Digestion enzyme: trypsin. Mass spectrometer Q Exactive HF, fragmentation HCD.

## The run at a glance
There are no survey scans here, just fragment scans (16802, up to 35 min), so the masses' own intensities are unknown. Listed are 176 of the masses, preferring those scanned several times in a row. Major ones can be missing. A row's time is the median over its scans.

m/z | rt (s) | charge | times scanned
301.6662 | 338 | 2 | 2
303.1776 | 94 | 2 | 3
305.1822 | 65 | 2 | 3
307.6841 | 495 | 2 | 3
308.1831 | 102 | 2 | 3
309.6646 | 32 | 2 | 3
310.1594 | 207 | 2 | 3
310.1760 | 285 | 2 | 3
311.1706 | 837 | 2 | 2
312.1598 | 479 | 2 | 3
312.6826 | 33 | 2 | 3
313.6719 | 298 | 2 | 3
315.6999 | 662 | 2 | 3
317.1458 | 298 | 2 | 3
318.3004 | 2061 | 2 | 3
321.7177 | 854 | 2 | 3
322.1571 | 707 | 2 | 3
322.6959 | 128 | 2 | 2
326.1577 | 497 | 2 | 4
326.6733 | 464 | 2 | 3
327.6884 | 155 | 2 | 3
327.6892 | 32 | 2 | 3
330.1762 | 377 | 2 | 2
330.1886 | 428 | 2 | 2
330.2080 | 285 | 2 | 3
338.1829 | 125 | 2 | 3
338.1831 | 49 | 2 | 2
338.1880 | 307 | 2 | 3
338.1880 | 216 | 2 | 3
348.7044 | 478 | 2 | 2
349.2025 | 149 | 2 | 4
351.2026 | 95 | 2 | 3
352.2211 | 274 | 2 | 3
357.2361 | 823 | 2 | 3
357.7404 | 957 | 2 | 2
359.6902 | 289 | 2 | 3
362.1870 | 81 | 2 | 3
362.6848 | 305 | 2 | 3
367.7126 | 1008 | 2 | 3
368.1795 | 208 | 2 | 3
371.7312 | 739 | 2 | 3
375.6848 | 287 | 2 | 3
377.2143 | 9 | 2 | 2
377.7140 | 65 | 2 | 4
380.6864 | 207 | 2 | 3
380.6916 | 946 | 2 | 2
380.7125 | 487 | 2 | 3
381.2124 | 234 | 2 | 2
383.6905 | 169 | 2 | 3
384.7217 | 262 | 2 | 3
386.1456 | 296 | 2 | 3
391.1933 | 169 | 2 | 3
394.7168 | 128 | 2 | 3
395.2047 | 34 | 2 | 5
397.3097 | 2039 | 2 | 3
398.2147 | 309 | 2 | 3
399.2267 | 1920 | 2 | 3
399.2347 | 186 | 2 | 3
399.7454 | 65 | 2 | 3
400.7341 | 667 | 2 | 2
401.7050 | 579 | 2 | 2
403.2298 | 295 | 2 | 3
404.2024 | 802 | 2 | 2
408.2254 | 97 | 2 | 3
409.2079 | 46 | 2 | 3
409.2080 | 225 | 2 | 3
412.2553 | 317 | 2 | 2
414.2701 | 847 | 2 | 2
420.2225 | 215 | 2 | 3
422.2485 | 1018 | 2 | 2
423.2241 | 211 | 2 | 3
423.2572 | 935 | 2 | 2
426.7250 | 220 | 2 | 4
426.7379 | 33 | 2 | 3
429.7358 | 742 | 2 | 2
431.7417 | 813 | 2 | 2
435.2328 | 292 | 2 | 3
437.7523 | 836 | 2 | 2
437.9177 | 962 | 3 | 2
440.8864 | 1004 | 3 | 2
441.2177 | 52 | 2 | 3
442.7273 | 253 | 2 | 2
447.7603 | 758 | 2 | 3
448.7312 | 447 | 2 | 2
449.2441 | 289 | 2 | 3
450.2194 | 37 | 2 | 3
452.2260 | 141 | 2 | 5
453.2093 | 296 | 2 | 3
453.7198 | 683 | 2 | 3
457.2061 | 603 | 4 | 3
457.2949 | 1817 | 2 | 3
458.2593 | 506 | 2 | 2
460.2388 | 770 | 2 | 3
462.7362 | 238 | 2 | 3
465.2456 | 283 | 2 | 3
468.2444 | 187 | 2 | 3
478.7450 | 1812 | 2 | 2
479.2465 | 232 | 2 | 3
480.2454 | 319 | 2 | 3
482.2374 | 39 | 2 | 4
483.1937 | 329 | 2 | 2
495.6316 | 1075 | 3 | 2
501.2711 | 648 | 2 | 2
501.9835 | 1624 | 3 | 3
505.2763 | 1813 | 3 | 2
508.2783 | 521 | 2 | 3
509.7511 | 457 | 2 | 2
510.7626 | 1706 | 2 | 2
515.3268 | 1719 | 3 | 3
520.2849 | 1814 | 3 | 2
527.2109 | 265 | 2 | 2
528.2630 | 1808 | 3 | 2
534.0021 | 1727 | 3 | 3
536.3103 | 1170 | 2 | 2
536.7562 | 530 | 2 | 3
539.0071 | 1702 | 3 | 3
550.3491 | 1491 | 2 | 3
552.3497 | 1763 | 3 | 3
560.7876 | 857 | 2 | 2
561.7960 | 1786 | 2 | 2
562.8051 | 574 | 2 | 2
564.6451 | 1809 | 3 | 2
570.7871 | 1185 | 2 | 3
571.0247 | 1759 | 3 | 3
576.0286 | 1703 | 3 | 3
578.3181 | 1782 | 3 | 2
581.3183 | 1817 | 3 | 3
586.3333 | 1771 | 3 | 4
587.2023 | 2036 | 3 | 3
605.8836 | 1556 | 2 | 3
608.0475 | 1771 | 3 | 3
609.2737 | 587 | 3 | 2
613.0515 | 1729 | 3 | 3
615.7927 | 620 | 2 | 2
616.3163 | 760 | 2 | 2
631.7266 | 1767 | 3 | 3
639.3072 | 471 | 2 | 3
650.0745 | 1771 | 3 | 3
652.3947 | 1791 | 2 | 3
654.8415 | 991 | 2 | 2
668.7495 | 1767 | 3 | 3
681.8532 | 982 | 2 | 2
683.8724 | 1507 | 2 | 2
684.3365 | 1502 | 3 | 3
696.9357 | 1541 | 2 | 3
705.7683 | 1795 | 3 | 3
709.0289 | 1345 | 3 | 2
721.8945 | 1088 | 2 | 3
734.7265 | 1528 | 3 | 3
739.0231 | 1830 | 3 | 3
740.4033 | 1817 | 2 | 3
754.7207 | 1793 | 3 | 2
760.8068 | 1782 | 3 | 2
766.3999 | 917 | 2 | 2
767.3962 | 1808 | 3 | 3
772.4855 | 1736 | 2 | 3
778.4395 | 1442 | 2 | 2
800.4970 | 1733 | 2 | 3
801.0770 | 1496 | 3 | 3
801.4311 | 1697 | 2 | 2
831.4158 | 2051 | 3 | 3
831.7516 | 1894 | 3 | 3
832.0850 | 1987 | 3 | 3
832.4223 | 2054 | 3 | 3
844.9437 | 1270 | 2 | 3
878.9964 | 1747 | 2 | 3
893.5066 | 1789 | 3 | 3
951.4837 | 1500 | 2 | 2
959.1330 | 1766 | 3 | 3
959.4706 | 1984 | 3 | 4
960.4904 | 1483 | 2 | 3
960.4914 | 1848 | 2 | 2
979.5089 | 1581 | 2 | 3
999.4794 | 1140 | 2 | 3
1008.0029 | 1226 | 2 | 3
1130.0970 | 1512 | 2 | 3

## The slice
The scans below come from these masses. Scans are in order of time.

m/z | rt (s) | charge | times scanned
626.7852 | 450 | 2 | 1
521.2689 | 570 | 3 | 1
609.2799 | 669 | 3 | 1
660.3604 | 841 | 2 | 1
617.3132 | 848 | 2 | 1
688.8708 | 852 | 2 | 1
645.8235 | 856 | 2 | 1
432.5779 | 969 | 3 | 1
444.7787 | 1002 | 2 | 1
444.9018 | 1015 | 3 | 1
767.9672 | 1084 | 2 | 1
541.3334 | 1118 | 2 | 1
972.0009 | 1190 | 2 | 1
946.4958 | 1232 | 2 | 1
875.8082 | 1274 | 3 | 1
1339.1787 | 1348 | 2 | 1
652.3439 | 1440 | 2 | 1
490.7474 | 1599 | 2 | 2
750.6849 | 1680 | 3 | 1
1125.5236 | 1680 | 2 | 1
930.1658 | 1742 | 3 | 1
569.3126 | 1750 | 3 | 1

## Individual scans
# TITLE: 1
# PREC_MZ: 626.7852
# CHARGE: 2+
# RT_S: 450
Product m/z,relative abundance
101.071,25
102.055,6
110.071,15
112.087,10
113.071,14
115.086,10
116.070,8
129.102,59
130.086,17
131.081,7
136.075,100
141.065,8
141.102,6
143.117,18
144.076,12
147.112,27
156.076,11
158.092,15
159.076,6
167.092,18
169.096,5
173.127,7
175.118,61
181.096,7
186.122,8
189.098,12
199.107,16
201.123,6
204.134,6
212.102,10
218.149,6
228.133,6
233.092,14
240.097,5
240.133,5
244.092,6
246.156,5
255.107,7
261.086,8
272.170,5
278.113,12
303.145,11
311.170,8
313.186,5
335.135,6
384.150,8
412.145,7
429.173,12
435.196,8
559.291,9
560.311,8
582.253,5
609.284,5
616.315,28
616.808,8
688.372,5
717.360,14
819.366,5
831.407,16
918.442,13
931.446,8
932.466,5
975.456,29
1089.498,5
Peptide call: YNGSNTGGANAAR
Estimated confidence: confident, 99%
Fragment matches:
immonium R-NH3	112.087
immonium Y	136.075
y_1-NH3	158.092
y_1	175.118
y_2	246.156
b_2-NH3	261.086
b_2	278.113
b_3	335.135
y_6	559.291
y_7	616.315
y_8	717.360
y_9	831.407
y_10	918.442
y_11	975.456
y_12	1089.498

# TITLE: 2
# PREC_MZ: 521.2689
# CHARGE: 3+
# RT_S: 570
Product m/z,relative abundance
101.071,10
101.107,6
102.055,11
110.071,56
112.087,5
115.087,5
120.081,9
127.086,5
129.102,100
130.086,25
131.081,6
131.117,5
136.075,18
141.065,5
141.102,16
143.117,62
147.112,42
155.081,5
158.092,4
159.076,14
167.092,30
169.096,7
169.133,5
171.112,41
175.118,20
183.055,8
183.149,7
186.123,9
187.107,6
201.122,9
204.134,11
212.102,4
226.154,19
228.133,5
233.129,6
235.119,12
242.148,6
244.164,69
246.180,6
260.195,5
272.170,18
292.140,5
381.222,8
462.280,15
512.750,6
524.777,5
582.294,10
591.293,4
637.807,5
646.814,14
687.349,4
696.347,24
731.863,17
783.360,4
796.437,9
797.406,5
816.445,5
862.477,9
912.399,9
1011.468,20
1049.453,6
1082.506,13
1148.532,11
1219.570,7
Peptide call: VAVEDRPEAVDHPK
Estimated confidence: confident, 99%
Fragment matches:
immonium K	101.107
immonium E	102.055
immonium H	110.071
immonium R-NH3	112.087
y_1-H2O	129.102
y_1-NH3	130.086
a_2	143.117
y_1	147.112
b_2	171.112
y_2-H2O	226.154
int. HP	235.119
y_2	244.164
y_3	381.222
y_9++	524.777
y_10++	582.294
b_11++	591.293
y_11-H2O++	637.807
y_11++	646.814
y_12-H2O++	687.349
y_12++	696.347
y_13++	731.863

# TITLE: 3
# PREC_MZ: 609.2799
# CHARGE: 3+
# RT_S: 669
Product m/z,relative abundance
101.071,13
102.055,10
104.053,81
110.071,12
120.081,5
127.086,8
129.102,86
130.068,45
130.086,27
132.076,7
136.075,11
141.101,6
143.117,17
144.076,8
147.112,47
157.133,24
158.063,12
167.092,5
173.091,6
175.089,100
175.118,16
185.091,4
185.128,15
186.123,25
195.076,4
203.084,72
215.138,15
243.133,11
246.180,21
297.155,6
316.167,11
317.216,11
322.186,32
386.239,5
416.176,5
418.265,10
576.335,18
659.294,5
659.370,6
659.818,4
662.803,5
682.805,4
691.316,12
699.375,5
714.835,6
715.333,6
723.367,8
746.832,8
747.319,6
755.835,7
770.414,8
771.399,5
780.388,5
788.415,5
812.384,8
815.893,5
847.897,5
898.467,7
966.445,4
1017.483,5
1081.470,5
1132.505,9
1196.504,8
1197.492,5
Peptide call: MALEGKDDNEM[+15.9949]GTTAVK
Estimated confidence: confident, 99%
Fragment matches:
immonium E	102.055
immonium M	104.053
y_1-H2O	129.102
y_1-NH3	130.086
y_1	147.112
int. AL-CO	157.133
int. TA	173.091
a_2	175.089
int. AL	185.128
int. GK	186.123
b_2	203.084
int. LE-CO	215.138
int. LE	243.133
y_2	246.180
b_3	316.167
y_3	317.216
int. GKDD	416.176
y_4	418.265
y_6	576.335
y_7-CH4SO	659.370
y_12++	662.803
y_13-NH3++	682.805
y_13++	691.316
y_7	723.367
y_14-H2O++	746.832
y_14-NH3++	747.319
y_14++	755.835
y_8-CH4SO	788.415
y_15++	812.384
y_16-CH4SO++	815.893
y_16++	847.897
y_9	966.445
y_10-CH4SO	1017.483
y_10	1081.470
y_11-CH4SO	1132.505
y_11	1196.504

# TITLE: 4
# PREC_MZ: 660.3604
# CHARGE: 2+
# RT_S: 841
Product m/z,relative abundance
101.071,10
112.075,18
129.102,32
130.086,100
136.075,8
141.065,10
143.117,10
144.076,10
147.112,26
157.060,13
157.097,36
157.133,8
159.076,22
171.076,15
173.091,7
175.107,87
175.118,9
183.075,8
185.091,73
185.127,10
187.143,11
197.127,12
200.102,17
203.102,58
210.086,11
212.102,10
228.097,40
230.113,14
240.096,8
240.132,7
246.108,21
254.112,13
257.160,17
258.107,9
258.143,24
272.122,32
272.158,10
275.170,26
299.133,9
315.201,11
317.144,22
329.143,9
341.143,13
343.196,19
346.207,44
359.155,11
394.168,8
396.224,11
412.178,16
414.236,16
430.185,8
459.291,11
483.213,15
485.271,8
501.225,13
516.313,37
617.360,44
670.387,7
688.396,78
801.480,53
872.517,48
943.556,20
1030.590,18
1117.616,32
Peptide call: TTSSAAIATGLAQK
Estimated confidence: confident, 99%
Fragment matches:
immonium Q	101.071
y_1-H2O	129.102
y_1-NH3	130.086
int. SA-H2O	141.065
y_1	147.112
int. AI-CO	157.133
int. SA	159.076
int. AT	173.091
a_2	175.107
b_2-H2O	185.091
int. AI	185.127
int. AQ	200.102
b_2	203.102
int. SAA-H2O	212.102
int. SSA-H2O	228.097
int. SAA	230.113
int. SSA	246.108
y_2-H2O	257.160
y_2-NH3	258.143
b_3-H2O	272.122
int. TGL	272.158
y_2	275.170
int. SSAA	317.144
int. SAAI	343.196
y_3	346.207
b_4-H2O	359.155
y_4	459.291
b_6-H2O	501.225
y_5	516.313
y_6	617.360
y_7-H2O	670.387
y_7	688.396
y_8	801.480
y_9	872.517
y_10	943.556
y_11	1030.590
y_12	1117.616

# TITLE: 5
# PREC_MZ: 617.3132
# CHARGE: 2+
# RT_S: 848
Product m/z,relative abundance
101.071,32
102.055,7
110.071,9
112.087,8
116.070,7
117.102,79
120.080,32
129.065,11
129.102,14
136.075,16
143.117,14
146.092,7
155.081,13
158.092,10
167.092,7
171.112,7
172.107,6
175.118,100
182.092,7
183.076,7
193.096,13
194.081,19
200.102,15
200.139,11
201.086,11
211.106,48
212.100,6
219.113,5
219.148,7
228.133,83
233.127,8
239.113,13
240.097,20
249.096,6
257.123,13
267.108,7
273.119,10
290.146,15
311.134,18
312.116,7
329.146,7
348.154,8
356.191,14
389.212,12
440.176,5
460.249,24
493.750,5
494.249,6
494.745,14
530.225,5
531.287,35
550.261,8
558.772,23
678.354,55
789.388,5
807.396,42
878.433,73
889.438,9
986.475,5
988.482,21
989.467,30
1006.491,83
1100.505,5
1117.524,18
Peptide call: VQQAEFAAVDR
Estimated confidence: confident, 99%
Fragment matches:
immonium Q	101.071
immonium E	102.055
immonium R-NH3	112.087
immonium F	120.080
int. AV-CO	143.117
y_1-NH3	158.092
int. AV	171.112
int. QA-CO	172.107
y_1	175.118
int. AE-H2O	183.076
int. QA	200.102
a_2	200.139
int. AE	201.086
b_2-NH3	211.106
int. FA	219.113
b_2	228.133
int. QQ	257.123
y_2-NH3	273.119
y_2	290.146
int. QAE-H2O	311.134
int. QAE	329.146
int. AEF	348.154
b_3	356.191
y_3	389.212
y_4	460.249
y_9-H2O++	494.745
y_5	531.287
y_10-H2O++	558.772
y_6	678.354
y_7-H2O	789.388
y_7	807.396
y_8	878.433
y_9-H2O	988.482
y_9-NH3	989.467
y_9	1006.491
y_10-NH3	1117.524

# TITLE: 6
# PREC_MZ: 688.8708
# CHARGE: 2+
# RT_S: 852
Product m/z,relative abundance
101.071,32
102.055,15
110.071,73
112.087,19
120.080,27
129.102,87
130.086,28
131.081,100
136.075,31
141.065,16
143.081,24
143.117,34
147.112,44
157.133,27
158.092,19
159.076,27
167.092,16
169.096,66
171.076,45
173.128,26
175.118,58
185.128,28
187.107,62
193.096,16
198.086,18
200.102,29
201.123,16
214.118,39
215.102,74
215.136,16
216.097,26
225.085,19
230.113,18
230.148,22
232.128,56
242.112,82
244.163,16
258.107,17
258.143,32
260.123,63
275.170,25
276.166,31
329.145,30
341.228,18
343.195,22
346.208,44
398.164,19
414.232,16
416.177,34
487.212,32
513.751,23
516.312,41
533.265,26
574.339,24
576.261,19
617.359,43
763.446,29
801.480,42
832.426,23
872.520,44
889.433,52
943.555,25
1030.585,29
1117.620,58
Against scan 4, the neutral mass is about 57.02 Da heavier. Recurring here: scan 4's y_3, y_5, y_6, y_8, y_9, y_10, y_11 and y_12. Moved by the same mass: scan 4's b_2 to 260.123.
Peptide call: [+57.0215]-TTSSAAIATGLAQK
Estimated confidence: leaning, 80%
Also possible: anything else (doubtful, 20%)
Fragment matches:
immonium Q	101.071
y_1-H2O	129.102
y_1-NH3	130.086
a_1	131.081
int. AA	143.081
y_1	147.112
int. AI-CO	157.133
b_1	159.076
int. AI	185.128
int. AQ	200.102
int. SAA	230.113
a_2	232.128
b_2-H2O	242.112
y_2-NH3	258.143
b_2	260.123
y_2	275.170
b_3-H2O	329.145
int. SAAI	343.195
y_3	346.208
b_4-H2O	416.177
b_5-H2O	487.212
y_5	516.312
b_6	576.261
y_6	617.359
y_8	801.480
y_9	872.520
y_10	943.555
y_11	1030.585
y_12	1117.620

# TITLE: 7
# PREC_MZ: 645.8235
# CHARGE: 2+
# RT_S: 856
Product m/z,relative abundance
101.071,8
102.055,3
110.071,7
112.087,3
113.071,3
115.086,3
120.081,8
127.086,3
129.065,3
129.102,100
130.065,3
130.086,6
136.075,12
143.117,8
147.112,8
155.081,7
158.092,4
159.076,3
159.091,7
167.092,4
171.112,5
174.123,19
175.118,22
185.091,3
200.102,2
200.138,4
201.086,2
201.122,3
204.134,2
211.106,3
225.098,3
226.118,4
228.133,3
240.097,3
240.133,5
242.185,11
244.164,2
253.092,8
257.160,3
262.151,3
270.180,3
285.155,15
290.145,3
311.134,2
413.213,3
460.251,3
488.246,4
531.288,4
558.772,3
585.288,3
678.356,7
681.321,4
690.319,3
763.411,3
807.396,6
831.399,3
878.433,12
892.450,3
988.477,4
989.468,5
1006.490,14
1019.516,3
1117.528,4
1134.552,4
Against scan 5, the neutral mass is about 57.02 Da heavier. The peaks in common include scan 5's y_1, y_2, y_4, y_5, y_6, y_7, y_8 and y_9. Shifted by that mass: that scan's b_2 to 285.155, b_3 to 413.213.
Peptide call: [+57.0215]-VQQAEFAAVDR
Estimated confidence: fairly confident, 85%
Also possible: anything else (doubtful, 15%)
Fragment matches:
immonium Q	101.071
immonium E	102.055
immonium R-NH3	112.087
immonium F	120.081
a_1	129.102
int. AV-CO	143.117
y_1-NH3	158.092
int. AV	171.112
y_1	175.118
int. QA	200.102
int. AE	201.086
a_2	257.160
b_2	285.155
y_2	290.145
b_3	413.213
y_4	460.251
y_5	531.288
y_10-H2O++	558.772
y_6	678.356
y_7	807.396
b_7	831.399
y_8	878.433
y_9-H2O	988.477
y_9-NH3	989.468
y_9	1006.490
y_10-NH3	1117.528
y_10	1134.552

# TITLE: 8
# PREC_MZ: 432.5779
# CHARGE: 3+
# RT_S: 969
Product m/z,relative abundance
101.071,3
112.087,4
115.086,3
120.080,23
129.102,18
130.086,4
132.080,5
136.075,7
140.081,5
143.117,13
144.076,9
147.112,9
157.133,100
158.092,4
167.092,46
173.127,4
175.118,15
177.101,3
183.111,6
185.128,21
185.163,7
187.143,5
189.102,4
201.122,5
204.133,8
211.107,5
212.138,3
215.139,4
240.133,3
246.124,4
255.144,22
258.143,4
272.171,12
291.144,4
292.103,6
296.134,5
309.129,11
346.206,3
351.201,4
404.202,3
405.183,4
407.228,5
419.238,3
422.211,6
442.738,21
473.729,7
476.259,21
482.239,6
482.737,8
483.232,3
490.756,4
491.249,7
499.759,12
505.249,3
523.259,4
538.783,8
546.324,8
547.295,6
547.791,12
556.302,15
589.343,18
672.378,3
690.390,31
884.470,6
Peptide call: AILNH[+57.0215]TLGFPR
Estimated confidence: fairly confident, 90%
Fragment matches:
immonium R-NH3	112.087
immonium F	120.080
a_2	157.133
y_1-NH3	158.092
y_1	175.118
b_2	185.128
int. TL-CO	187.143
int. TL	215.139
y_2-NH3	255.144
y_2	272.171
int. H[+57.0215]T	296.134
int. NH[+57.0215]	309.129
y_3	419.238
int. LNH[+57.0215]	422.211
y_7++	442.738
y_4	476.259
y_8-H2O++	490.756
y_8-NH3++	491.249
y_8++	499.759
int. LNH[+57.0215]T	523.259
y_9-H2O++	547.295
y_9-NH3++	547.791
y_9++	556.302
y_5	589.343
y_6-H2O	672.378
y_6	690.390
y_7	884.470

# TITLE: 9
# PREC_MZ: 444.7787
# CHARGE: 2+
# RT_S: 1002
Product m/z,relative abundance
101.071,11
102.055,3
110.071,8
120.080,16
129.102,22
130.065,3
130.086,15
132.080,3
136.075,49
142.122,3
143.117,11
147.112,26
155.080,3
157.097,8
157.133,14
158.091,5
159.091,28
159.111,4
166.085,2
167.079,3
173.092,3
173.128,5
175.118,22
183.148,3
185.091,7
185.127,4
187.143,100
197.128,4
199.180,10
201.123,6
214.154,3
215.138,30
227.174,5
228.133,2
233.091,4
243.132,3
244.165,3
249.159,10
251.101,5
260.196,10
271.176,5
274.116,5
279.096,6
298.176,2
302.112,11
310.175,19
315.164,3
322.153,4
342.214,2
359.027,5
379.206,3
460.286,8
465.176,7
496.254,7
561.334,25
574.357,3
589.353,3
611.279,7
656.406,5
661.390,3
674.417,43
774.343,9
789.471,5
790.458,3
Peptide call: TLLTTALR
Estimated confidence: confident, 98%
Fragment matches:
y_1-NH3	158.091
y_1	175.118
a_2	187.143
b_2-H2O	197.128
b_2	215.138
y_2-NH3	271.176
y_3-NH3	342.214
y_4	460.286
y_5	561.334
y_6-H2O	656.406
y_6	674.417

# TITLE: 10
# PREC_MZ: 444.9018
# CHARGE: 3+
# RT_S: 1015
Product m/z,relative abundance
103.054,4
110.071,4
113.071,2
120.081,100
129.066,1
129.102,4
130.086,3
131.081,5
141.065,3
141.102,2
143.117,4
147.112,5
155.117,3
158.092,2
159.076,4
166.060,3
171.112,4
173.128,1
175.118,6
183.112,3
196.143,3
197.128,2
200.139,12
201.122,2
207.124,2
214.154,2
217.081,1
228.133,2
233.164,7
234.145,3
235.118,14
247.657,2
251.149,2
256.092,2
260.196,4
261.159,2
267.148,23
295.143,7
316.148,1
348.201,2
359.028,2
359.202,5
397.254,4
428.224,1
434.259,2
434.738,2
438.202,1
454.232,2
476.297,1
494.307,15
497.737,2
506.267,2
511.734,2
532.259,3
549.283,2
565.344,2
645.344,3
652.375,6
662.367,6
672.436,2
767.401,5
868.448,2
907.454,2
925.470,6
Peptide call: FFLGTDSAPHLK
Estimated confidence: confident, 99%
Fragment matches:
immonium H	110.071
immonium F	120.081
y_1-H2O	129.102
y_1-NH3	130.086
int. GT-CO	131.081
int. GT-H2O	141.065
int. LG-CO	143.117
y_1	147.112
int. GT	159.076
int. LG	171.112
int. PH-CO	207.124
int. TD	217.081
int. FL-CO	233.164
int. PH	235.118
y_4++	247.657
int. HL	251.149
y_2	260.196
int. FL	261.159
a_2	267.148
b_2	295.143
int. PHL	348.201
y_3	397.254
y_9-H2O++	454.232
y_4-H2O	476.297
y_4	494.307
y_5	565.344
y_6	652.375
y_7	767.401
y_8	868.448
y_9-H2O	907.454
y_9	925.470

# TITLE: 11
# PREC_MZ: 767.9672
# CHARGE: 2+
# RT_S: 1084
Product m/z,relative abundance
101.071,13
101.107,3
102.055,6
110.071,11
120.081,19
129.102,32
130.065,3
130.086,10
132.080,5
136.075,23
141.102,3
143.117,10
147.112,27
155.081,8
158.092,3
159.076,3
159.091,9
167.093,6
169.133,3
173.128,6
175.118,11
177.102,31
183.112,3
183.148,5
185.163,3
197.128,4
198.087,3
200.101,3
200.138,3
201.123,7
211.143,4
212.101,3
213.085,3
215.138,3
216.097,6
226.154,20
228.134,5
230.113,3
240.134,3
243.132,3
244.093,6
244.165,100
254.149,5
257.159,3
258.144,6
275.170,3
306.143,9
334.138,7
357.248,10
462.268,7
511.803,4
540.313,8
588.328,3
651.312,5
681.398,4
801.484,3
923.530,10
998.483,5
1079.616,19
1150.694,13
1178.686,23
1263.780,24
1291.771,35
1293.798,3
Peptide call: TVRPLNIEVGVLPK
Estimated confidence: confident, 99%
Fragment matches:
immonium K	101.107
immonium E	102.055
y_1-H2O	129.102
y_1-NH3	130.086
y_1	147.112
a_2	173.128
b_2-H2O	183.112
int. PL-CO	183.148
int. LN-CO	200.138
b_2	201.123
int. PL	211.143
int. IE-CO	215.138
y_2-H2O	226.154
int. LN	228.134
int. IE	243.132
y_2	244.165
y_3	357.248
b_8++	462.268
b_9++	511.803
b_10++	540.313
b_6	681.398
b_8	923.530
b_10	1079.616
a_11	1150.694
b_11	1178.686
a_12	1263.780
b_12	1291.771

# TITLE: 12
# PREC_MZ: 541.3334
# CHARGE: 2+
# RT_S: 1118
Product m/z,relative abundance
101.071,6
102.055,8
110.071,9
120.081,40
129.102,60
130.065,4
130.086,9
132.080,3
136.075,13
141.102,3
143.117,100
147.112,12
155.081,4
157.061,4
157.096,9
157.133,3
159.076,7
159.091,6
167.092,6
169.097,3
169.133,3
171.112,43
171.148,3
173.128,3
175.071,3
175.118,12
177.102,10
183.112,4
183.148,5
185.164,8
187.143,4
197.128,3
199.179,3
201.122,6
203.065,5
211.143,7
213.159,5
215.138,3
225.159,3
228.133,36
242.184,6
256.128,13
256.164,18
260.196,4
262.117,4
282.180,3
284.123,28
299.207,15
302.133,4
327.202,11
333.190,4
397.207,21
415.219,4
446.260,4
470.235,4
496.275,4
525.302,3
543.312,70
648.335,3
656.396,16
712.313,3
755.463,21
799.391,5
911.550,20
Peptide call: AVGVVLPE[+57.0215]LK
Estimated confidence: fairly confident, 90%
Fragment matches:
y_1-H2O	129.102
y_1-NH3	130.086
a_2	143.117
y_1	147.112
int. VG	157.096
b_2	171.112
int. LP-CO	183.148
int. VL-CO	185.164
int. LP	211.143
int. VL	213.159
b_3	228.133
y_2-H2O	242.184
int. PE[+57.0215]-CO	256.128
int. VGV	256.164
y_2	260.196
int. PE[+57.0215]	284.123
a_4	299.207
b_4	327.202
int. LPE[+57.0215]	397.207
y_3	446.260
int. VLPE[+57.0215]	496.275
y_4-H2O	525.302
y_4	543.312
y_5	656.396
y_6	755.463
y_8	911.550

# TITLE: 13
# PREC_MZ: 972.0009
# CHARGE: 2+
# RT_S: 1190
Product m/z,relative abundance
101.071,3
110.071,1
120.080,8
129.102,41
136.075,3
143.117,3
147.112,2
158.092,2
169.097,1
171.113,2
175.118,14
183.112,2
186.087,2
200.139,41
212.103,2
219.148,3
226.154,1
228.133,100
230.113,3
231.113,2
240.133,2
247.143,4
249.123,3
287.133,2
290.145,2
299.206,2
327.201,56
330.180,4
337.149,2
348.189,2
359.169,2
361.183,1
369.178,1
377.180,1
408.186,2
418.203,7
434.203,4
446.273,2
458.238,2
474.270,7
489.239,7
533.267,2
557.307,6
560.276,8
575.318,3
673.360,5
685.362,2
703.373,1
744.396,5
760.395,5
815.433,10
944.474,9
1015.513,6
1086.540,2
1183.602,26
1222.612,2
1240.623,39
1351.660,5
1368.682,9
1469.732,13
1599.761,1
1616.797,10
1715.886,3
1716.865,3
Peptide call: [+57.0215]-VAVFTQGPAAEAALAAGADR
Estimated confidence: leaning, 75%
Also possible: anything else (doubtful, 25%)
Fragment matches:
immonium Q	101.071
immonium F	120.080
a_1	129.102
int. AV-CO	143.117
y_1-NH3	158.092
int. PA	169.097
int. AV	171.113
y_1	175.118
int. QG	186.087
a_2	200.139
int. TQ-H2O	212.103
int. VF-CO	219.148
b_2	228.133
int. TQ	230.113
int. FT-H2O	231.113
int. PAA	240.133
int. VF	247.143
int. FT	249.123
int. TQG	287.133
y_2	290.145
a_3	299.206
b_3	327.201
int. VFT-H2O	330.180
int. VFT	348.189
int. FTQ-H2O	359.169
y_3	361.183
int. PAAE	369.178
int. FTQ	377.180
y_4	418.203
int. FTQG	434.203
a_4	446.273
b_4	474.270
y_5	489.239
b_5-H2O	557.307
y_6	560.276
b_5	575.318
y_7	673.360
b_6-H2O	685.362
b_6	703.373
y_8	744.396
b_7	760.395
y_9	815.433
y_10	944.474
y_11	1015.513
y_12	1086.540
y_13	1183.602
y_14-H2O	1222.612
y_14	1240.623
y_15-NH3	1351.660
y_15	1368.682
y_16	1469.732
y_17-NH3	1599.761
y_17	1616.797

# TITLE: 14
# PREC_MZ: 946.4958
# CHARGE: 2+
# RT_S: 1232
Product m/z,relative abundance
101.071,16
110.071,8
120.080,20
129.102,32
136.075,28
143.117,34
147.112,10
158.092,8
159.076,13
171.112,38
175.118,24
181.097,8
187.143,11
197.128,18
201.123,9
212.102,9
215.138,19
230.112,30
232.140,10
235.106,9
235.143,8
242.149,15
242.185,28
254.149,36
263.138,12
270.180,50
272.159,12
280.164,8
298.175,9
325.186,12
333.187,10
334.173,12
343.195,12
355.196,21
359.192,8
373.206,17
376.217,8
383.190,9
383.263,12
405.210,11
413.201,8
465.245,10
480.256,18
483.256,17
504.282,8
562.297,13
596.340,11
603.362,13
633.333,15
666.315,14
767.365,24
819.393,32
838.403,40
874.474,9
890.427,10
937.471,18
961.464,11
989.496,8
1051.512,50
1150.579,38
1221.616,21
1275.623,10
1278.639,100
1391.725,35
Peptide call: GTLTQLGAVNVATGEFTGR
Estimated confidence: confident, 99%
Fragment matches:
immonium Q	101.071
immonium F	120.080
int. LG-CO	143.117
y_1-NH3	158.092
b_2	159.076
int. LG	171.112
y_1	175.118
int. TL-CO	187.143
int. TL-H2O	197.128
int. TQ-H2O	212.102
int. TL	215.138
int. TQ	230.112
y_2	232.140
int. QL	242.149
b_3-H2O	254.149
b_3	272.159
int. LTQ-H2O	325.186
y_3	333.187
int. LTQ	343.195
b_4-H2O	355.196
b_4	373.206
y_4	480.256
b_5-H2O	483.256
b_6-H2O	596.340
y_6	666.315
y_7	767.365
y_8	838.403
y_9	937.471
y_10	1051.512
y_11	1150.579
y_12	1221.616
y_13	1278.639
y_14	1391.725

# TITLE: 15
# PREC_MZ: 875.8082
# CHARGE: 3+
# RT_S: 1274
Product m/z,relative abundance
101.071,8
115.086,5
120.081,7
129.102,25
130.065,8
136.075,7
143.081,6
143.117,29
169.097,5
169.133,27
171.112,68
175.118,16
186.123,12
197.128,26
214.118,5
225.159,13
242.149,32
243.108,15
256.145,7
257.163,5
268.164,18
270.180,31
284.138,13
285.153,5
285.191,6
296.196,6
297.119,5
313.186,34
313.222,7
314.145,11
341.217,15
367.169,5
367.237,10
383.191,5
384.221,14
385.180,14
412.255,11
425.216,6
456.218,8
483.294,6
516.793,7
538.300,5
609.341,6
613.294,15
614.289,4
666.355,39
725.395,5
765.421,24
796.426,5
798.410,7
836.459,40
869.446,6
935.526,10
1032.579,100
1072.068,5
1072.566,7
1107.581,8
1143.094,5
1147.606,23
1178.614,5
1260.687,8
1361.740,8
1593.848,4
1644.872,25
Peptide call: AAVAAANRAGKPWTLDPVAVGALSYR
Estimated confidence: confident, 99%
Fragment matches:
a_2	115.086
immonium Y	136.075
b_2	143.081
int. AV-CO	143.117
int. PV-CO	169.133
int. AV	171.112
y_1	175.118
int. GK	186.123
int. PV	197.128
int. AAA	214.118
b_3	242.149
int. PW-CO	256.145
int. PVA	268.164
int. VAV	270.180
int. PW	284.138
a_4	285.191
b_4	313.186
int. VGAL	341.217
int. DPVA	383.191
b_5	384.221
y_3	425.216
y_10++	516.793
y_4	538.300
y_5	609.341
int. PWTLD	613.294
y_6	666.355
b_8	725.395
y_7	765.421
y_8	836.459
y_9	935.526
y_10	1032.579
y_11	1147.606
y_12	1260.687
y_13	1361.740
b_16	1593.848
y_15	1644.872

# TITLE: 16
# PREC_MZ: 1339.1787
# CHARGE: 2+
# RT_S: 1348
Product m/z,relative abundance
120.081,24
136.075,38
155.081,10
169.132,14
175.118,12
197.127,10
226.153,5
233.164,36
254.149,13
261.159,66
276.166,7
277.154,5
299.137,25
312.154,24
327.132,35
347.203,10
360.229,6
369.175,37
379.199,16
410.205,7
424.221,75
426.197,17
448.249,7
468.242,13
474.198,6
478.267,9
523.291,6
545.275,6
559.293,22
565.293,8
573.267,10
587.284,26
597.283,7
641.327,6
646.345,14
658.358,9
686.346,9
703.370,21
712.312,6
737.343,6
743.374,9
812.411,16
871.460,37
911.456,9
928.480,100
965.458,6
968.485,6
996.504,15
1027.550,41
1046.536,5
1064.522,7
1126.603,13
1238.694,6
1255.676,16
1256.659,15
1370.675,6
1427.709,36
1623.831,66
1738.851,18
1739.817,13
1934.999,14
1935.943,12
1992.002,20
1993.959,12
Peptide call: FIYYVGPVDPVGDEVVGPAGPTTATR
Estimated confidence: confident, 99%
Fragment matches:
immonium F	120.081
immonium Y	136.075
int. GP	155.081
int. PV-CO	169.132
y_1	175.118
int. PV	197.127
a_2	233.164
int. VGP	254.149
b_2	261.159
y_2	276.166
int. IY	277.154
int. YY-CO	299.137
int. PVD	312.154
int. YY	327.132
y_3	347.203
int. GPVD	369.175
b_3	424.221
int. YYV	426.197
y_4	448.249
a_4	559.293
int. PVDPVG	565.293
b_4	587.284
int. PVGDEV	597.283
y_6	646.345
a_5	658.358
b_5	686.346
y_7	703.370
b_6	743.374
y_17++	812.411
y_9	871.460
y_10-NH3	911.456
y_10	928.480
y_21++	996.504
y_11	1027.550
y_14	1370.675
y_15	1427.709
y_17	1623.831
y_18	1738.851
y_21	1992.002

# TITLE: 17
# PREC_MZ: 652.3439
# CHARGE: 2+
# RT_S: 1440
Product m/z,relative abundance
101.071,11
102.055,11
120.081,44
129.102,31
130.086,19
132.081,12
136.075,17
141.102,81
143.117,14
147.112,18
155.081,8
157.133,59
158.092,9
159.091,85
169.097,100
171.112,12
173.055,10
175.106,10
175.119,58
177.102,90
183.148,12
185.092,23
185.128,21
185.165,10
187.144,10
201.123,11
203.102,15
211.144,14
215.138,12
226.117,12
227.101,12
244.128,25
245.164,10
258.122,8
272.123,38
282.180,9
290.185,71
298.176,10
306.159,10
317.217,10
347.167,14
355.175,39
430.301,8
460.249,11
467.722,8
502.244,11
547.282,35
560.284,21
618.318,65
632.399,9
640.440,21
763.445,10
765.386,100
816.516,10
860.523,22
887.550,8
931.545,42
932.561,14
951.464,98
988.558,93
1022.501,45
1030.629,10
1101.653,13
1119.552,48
Peptide call: ALPAWFASLGDR
Estimated confidence: confident, 99%
Fragment matches:
immonium F	120.081
int. PA-CO	141.102
int. LG-CO	143.117
a_2	157.133
y_1-NH3	158.092
immonium W	159.091
int. PA	169.097
int. LG	171.112
int. GD	173.055
y_1	175.119
int. LP-CO	183.148
b_2	185.128
int. SL	201.123
int. LP	211.144
int. AW	258.122
b_3	282.180
y_3	347.167
int. PAW	355.175
y_4	460.249
y_8-NH3++	467.722
int. PAWF	502.244
y_5	547.282
y_10++	560.284
y_6	618.318
y_7	765.386
y_8	951.464
y_9	1022.501
y_10	1119.552

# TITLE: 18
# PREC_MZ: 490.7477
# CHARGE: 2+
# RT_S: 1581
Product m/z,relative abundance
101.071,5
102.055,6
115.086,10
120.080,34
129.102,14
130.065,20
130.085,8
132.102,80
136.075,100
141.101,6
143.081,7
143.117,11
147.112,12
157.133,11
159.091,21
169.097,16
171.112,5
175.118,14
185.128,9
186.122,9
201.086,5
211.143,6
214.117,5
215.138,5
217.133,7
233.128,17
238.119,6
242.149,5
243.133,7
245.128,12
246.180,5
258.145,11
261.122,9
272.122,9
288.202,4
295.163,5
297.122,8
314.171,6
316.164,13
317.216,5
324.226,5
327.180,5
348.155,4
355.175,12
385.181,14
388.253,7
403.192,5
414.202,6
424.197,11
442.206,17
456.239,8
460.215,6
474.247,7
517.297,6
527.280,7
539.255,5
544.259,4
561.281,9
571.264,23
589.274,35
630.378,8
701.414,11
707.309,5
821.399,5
Peptide call: FPAWSPYL
Estimated confidence: confident, 98%
Fragment matches:
immonium F	120.080
y_1	132.102
immonium Y	136.075
int. PA-CO	141.101
immonium W	159.091
int. PA	169.097
a_2	217.133
int. PY-CO	233.128
b_2	245.128
int. PY	261.122
y_2	295.163
b_3	316.164
int. SPY	348.155
int. PAW	355.175
int. PAWS	442.206
a_5	561.281
b_5-H2O	571.264
b_5	589.274

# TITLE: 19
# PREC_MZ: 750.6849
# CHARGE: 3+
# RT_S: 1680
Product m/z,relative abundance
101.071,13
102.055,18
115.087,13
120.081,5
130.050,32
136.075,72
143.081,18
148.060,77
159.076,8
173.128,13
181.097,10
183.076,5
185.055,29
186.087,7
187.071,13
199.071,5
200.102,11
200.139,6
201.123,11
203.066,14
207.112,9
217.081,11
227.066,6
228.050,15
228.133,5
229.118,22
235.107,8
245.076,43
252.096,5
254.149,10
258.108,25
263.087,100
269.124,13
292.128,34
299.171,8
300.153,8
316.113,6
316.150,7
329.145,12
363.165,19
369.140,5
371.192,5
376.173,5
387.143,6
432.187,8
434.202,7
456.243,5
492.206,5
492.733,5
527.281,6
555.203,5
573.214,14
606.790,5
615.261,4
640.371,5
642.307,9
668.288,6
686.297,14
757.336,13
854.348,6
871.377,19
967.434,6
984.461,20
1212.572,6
Peptide call: AADEGELANLLDAAAYQASIDE
Estimated confidence: confident, 99%
Fragment matches:
immonium Q	101.071
immonium E	102.055
a_2	115.087
y_1-H2O	130.050
immonium Y	136.075
b_2	143.081
y_1	148.060
int. AS	159.076
int. SI-CO	173.128
int. AN	186.087
int. AD	187.071
int. QA	200.102
int. NL-CO	200.139
int. SI	201.123
int. AY-CO	207.112
int. NL	228.133
int. LD	229.118
int. AY	235.107
y_2-H2O	245.076
b_3	258.108
y_2	263.087
int. YQ	292.128
int. LAN	299.171
int. GEL	300.153
int. ADE	316.113
int. SID	316.150
int. DAAA	329.145
int. AYQ	363.165
b_4-H2O	369.140
int. GELA	371.192
y_3	376.173
int. AAYQ	434.202
int. NLLD	456.243
b_6-H2O	555.203
b_6	573.214
b_7-H2O	668.288
b_7	686.297
b_8	757.336
b_9-NH3	854.348
b_9	871.377
y_9	967.434
b_10	984.461
b_12	1212.572

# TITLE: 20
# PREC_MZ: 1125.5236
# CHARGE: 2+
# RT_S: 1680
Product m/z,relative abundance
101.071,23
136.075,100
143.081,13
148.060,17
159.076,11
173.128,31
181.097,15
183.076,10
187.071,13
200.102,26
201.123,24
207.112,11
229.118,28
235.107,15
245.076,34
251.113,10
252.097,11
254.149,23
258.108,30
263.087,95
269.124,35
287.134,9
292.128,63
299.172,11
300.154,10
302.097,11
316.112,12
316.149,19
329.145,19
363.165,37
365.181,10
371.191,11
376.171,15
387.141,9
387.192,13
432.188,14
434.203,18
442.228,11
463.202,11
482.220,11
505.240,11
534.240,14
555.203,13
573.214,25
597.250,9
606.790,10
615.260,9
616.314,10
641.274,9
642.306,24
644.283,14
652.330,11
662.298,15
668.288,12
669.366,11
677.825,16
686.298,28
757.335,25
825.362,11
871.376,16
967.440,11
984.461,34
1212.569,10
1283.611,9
The same neutral mass as scan 19, at another charge and at about the same time. Recurring here: scan 19's b_8, b_9, b_10, b_12, y_1, y_2, y_3 and y_9.
Peptide call: AADEGELANLLDAAAYQASIDE
Estimated confidence: confident, 99%
Fragment matches:
immonium Q	101.071
immonium Y	136.075
b_2	143.081
y_1	148.060
int. AS	159.076
int. SI-CO	173.128
int. AD	187.071
int. QA	200.102
int. SI	201.123
int. AY-CO	207.112
int. LD	229.118
int. AY	235.107
y_2-H2O	245.076
b_3	258.108
y_2	263.087
int. QAS-H2O	269.124
int. QAS	287.134
int. YQ	292.128
int. LAN	299.172
int. GEL	300.154
int. DEG	302.097
int. ADE	316.112
int. SID	316.149
int. DAAA	329.145
int. AYQ	363.165
int. GELA	371.191
y_3	376.171
int. AAYQ	434.203
y_4	463.202
y_5	534.240
b_6-H2O	555.203
b_6	573.214
y_6-H2O	644.283
y_6	662.298
b_7-H2O	668.288
b_7	686.298
b_8	757.335
y_7	825.362
b_9	871.376
y_9	967.440
b_10	984.461
b_12	1212.569
b_13	1283.611

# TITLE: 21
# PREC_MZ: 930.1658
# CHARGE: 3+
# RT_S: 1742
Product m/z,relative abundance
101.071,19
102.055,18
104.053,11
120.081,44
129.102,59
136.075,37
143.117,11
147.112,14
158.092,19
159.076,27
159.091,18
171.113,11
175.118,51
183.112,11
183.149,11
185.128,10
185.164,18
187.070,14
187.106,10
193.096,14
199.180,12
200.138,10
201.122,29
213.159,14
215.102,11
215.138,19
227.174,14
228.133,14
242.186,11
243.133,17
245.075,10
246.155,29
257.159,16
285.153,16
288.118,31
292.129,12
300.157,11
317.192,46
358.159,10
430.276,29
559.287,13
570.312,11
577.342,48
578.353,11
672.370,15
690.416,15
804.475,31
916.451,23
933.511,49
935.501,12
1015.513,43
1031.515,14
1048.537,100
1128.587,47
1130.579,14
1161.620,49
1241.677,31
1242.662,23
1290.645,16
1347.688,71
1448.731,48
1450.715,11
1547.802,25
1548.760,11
Peptide call: LKDMALEDVLIVTGELDENLFLAAR
Estimated confidence: confident, 99%
Fragment matches:
immonium E	102.055
immonium M	104.053
immonium F	120.081
y_1-NH3	158.092
int. TG	159.076
y_1	175.118
int. VT-H2O	183.112
int. AL	185.128
int. VL-CO	185.164
int. GE	187.070
int. DV-CO	187.106
int. LI-CO	199.180
int. NL-CO	200.138
int. VT	201.122
int. VL	213.159
int. DV	215.102
int. LE-CO	215.138
int. LI	227.174
int. NL	228.133
b_2	242.186
int. LE	243.133
int. ED	245.075
y_2	246.155
int. TGE	288.118
int. GEL	300.157
y_3	317.192
int. LED	358.159
y_4	430.276
b_5	559.287
y_5	577.342
b_6	672.370
y_7	804.475
y_8	933.511
b_9	1015.513
y_9-NH3	1031.515
y_9	1048.537
b_10	1128.587
y_10	1161.620
b_11	1241.677
y_12	1347.688
y_13	1448.731
y_14	1547.802

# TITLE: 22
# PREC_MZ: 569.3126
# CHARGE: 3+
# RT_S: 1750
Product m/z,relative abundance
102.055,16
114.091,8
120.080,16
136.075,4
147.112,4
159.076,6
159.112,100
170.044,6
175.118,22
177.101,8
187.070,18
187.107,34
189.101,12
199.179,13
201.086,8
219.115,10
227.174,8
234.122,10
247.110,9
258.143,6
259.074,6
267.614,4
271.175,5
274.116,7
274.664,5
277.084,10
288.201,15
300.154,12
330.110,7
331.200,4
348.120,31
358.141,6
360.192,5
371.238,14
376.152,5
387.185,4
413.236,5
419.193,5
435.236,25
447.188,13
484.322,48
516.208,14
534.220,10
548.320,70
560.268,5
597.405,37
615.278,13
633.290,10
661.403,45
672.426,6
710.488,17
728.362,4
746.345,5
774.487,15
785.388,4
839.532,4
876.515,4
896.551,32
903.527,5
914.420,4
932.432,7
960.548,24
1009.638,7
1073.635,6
Peptide call: SVAEM[+15.9949]VLGELLLM[+15.9949]LR
Estimated confidence: confident, 99%
Fragment matches:
immonium E	102.055
int. GE-CO	159.076
a_2	159.112
y_1	175.118
int. GE	187.070
b_2	187.107
int. LL-CO	199.179
int. AE	201.086
int. M[+15.9949]V-CO	219.115
int. LL	227.174
int. M[+15.9949]V	247.110
b_3	258.143
int. EM[+15.9949]-H2O	259.074
y_2-NH3	271.175
y_4++	274.664
int. EM[+15.9949]	277.084
y_2	288.201
int. VAE	300.154
int. AEM[+15.9949]-H2O	330.110
int. AEM[+15.9949]	348.120
int. EM[+15.9949]V-H2O	358.141
int. M[+15.9949]VL	360.192
y_3-CH4SO	371.238
int. EM[+15.9949]V	376.152
b_4	387.185
int. LGEL	413.236
y_3	435.236
int. VAEM[+15.9949]	447.188
y_4-CH4SO	484.322
b_5-H2O	516.208
b_5	534.220
y_4	548.320
y_5-CH4SO	597.405
b_6-H2O	615.278
b_6	633.290
y_5	661.403
y_6-CH4SO	710.488
b_7-H2O	728.362
y_6	774.487
b_8-H2O	785.388
y_7-CH4SO	839.532
y_8-CH4SO	896.551
y_7	903.527
b_9-H2O	914.420
b_9	932.432
y_8	960.548
y_9-CH4SO	1009.638
y_9	1073.635

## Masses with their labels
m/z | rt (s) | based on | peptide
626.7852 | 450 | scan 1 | YNGSNTGGANAAR
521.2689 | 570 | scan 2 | VAVEDRPEAVDHPK
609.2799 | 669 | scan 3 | MALEGKDDNEM[+15.9949]GTTAVK
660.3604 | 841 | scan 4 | TTSSAAIATGLAQK
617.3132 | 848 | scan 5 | VQQAEFAAVDR
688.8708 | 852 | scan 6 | [+57.0215]-TTSSAAIATGLAQK (uncertain)
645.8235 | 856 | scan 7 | [+57.0215]-VQQAEFAAVDR
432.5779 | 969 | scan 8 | AILNH[+57.0215]TLGFPR
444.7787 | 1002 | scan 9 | TLLTTALR
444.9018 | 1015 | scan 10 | FFLGTDSAPHLK
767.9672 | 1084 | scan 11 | TVRPLNIEVGVLPK
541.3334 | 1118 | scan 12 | AVGVVLPE[+57.0215]LK
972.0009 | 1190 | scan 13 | [+57.0215]-VAVFTQGPAAEAALAAGADR (uncertain)
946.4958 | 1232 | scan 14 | GTLTQLGAVNVATGEFTGR
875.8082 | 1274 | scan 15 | AAVAAANRAGKPWTLDPVAVGALSYR
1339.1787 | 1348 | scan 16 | FIYYVGPVDPVGDEVVGPAGPTTATR
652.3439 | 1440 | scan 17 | ALPAWFASLGDR
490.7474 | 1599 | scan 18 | FPAWSPYL
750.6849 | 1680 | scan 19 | AADEGELANLLDAAAYQASIDE
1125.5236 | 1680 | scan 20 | AADEGELANLLDAAAYQASIDE
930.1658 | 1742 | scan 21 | LKDMALEDVLIVTGELDENLFLAAR
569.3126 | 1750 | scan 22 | SVAEM[+15.9949]VLGELLLM[+15.9949]LR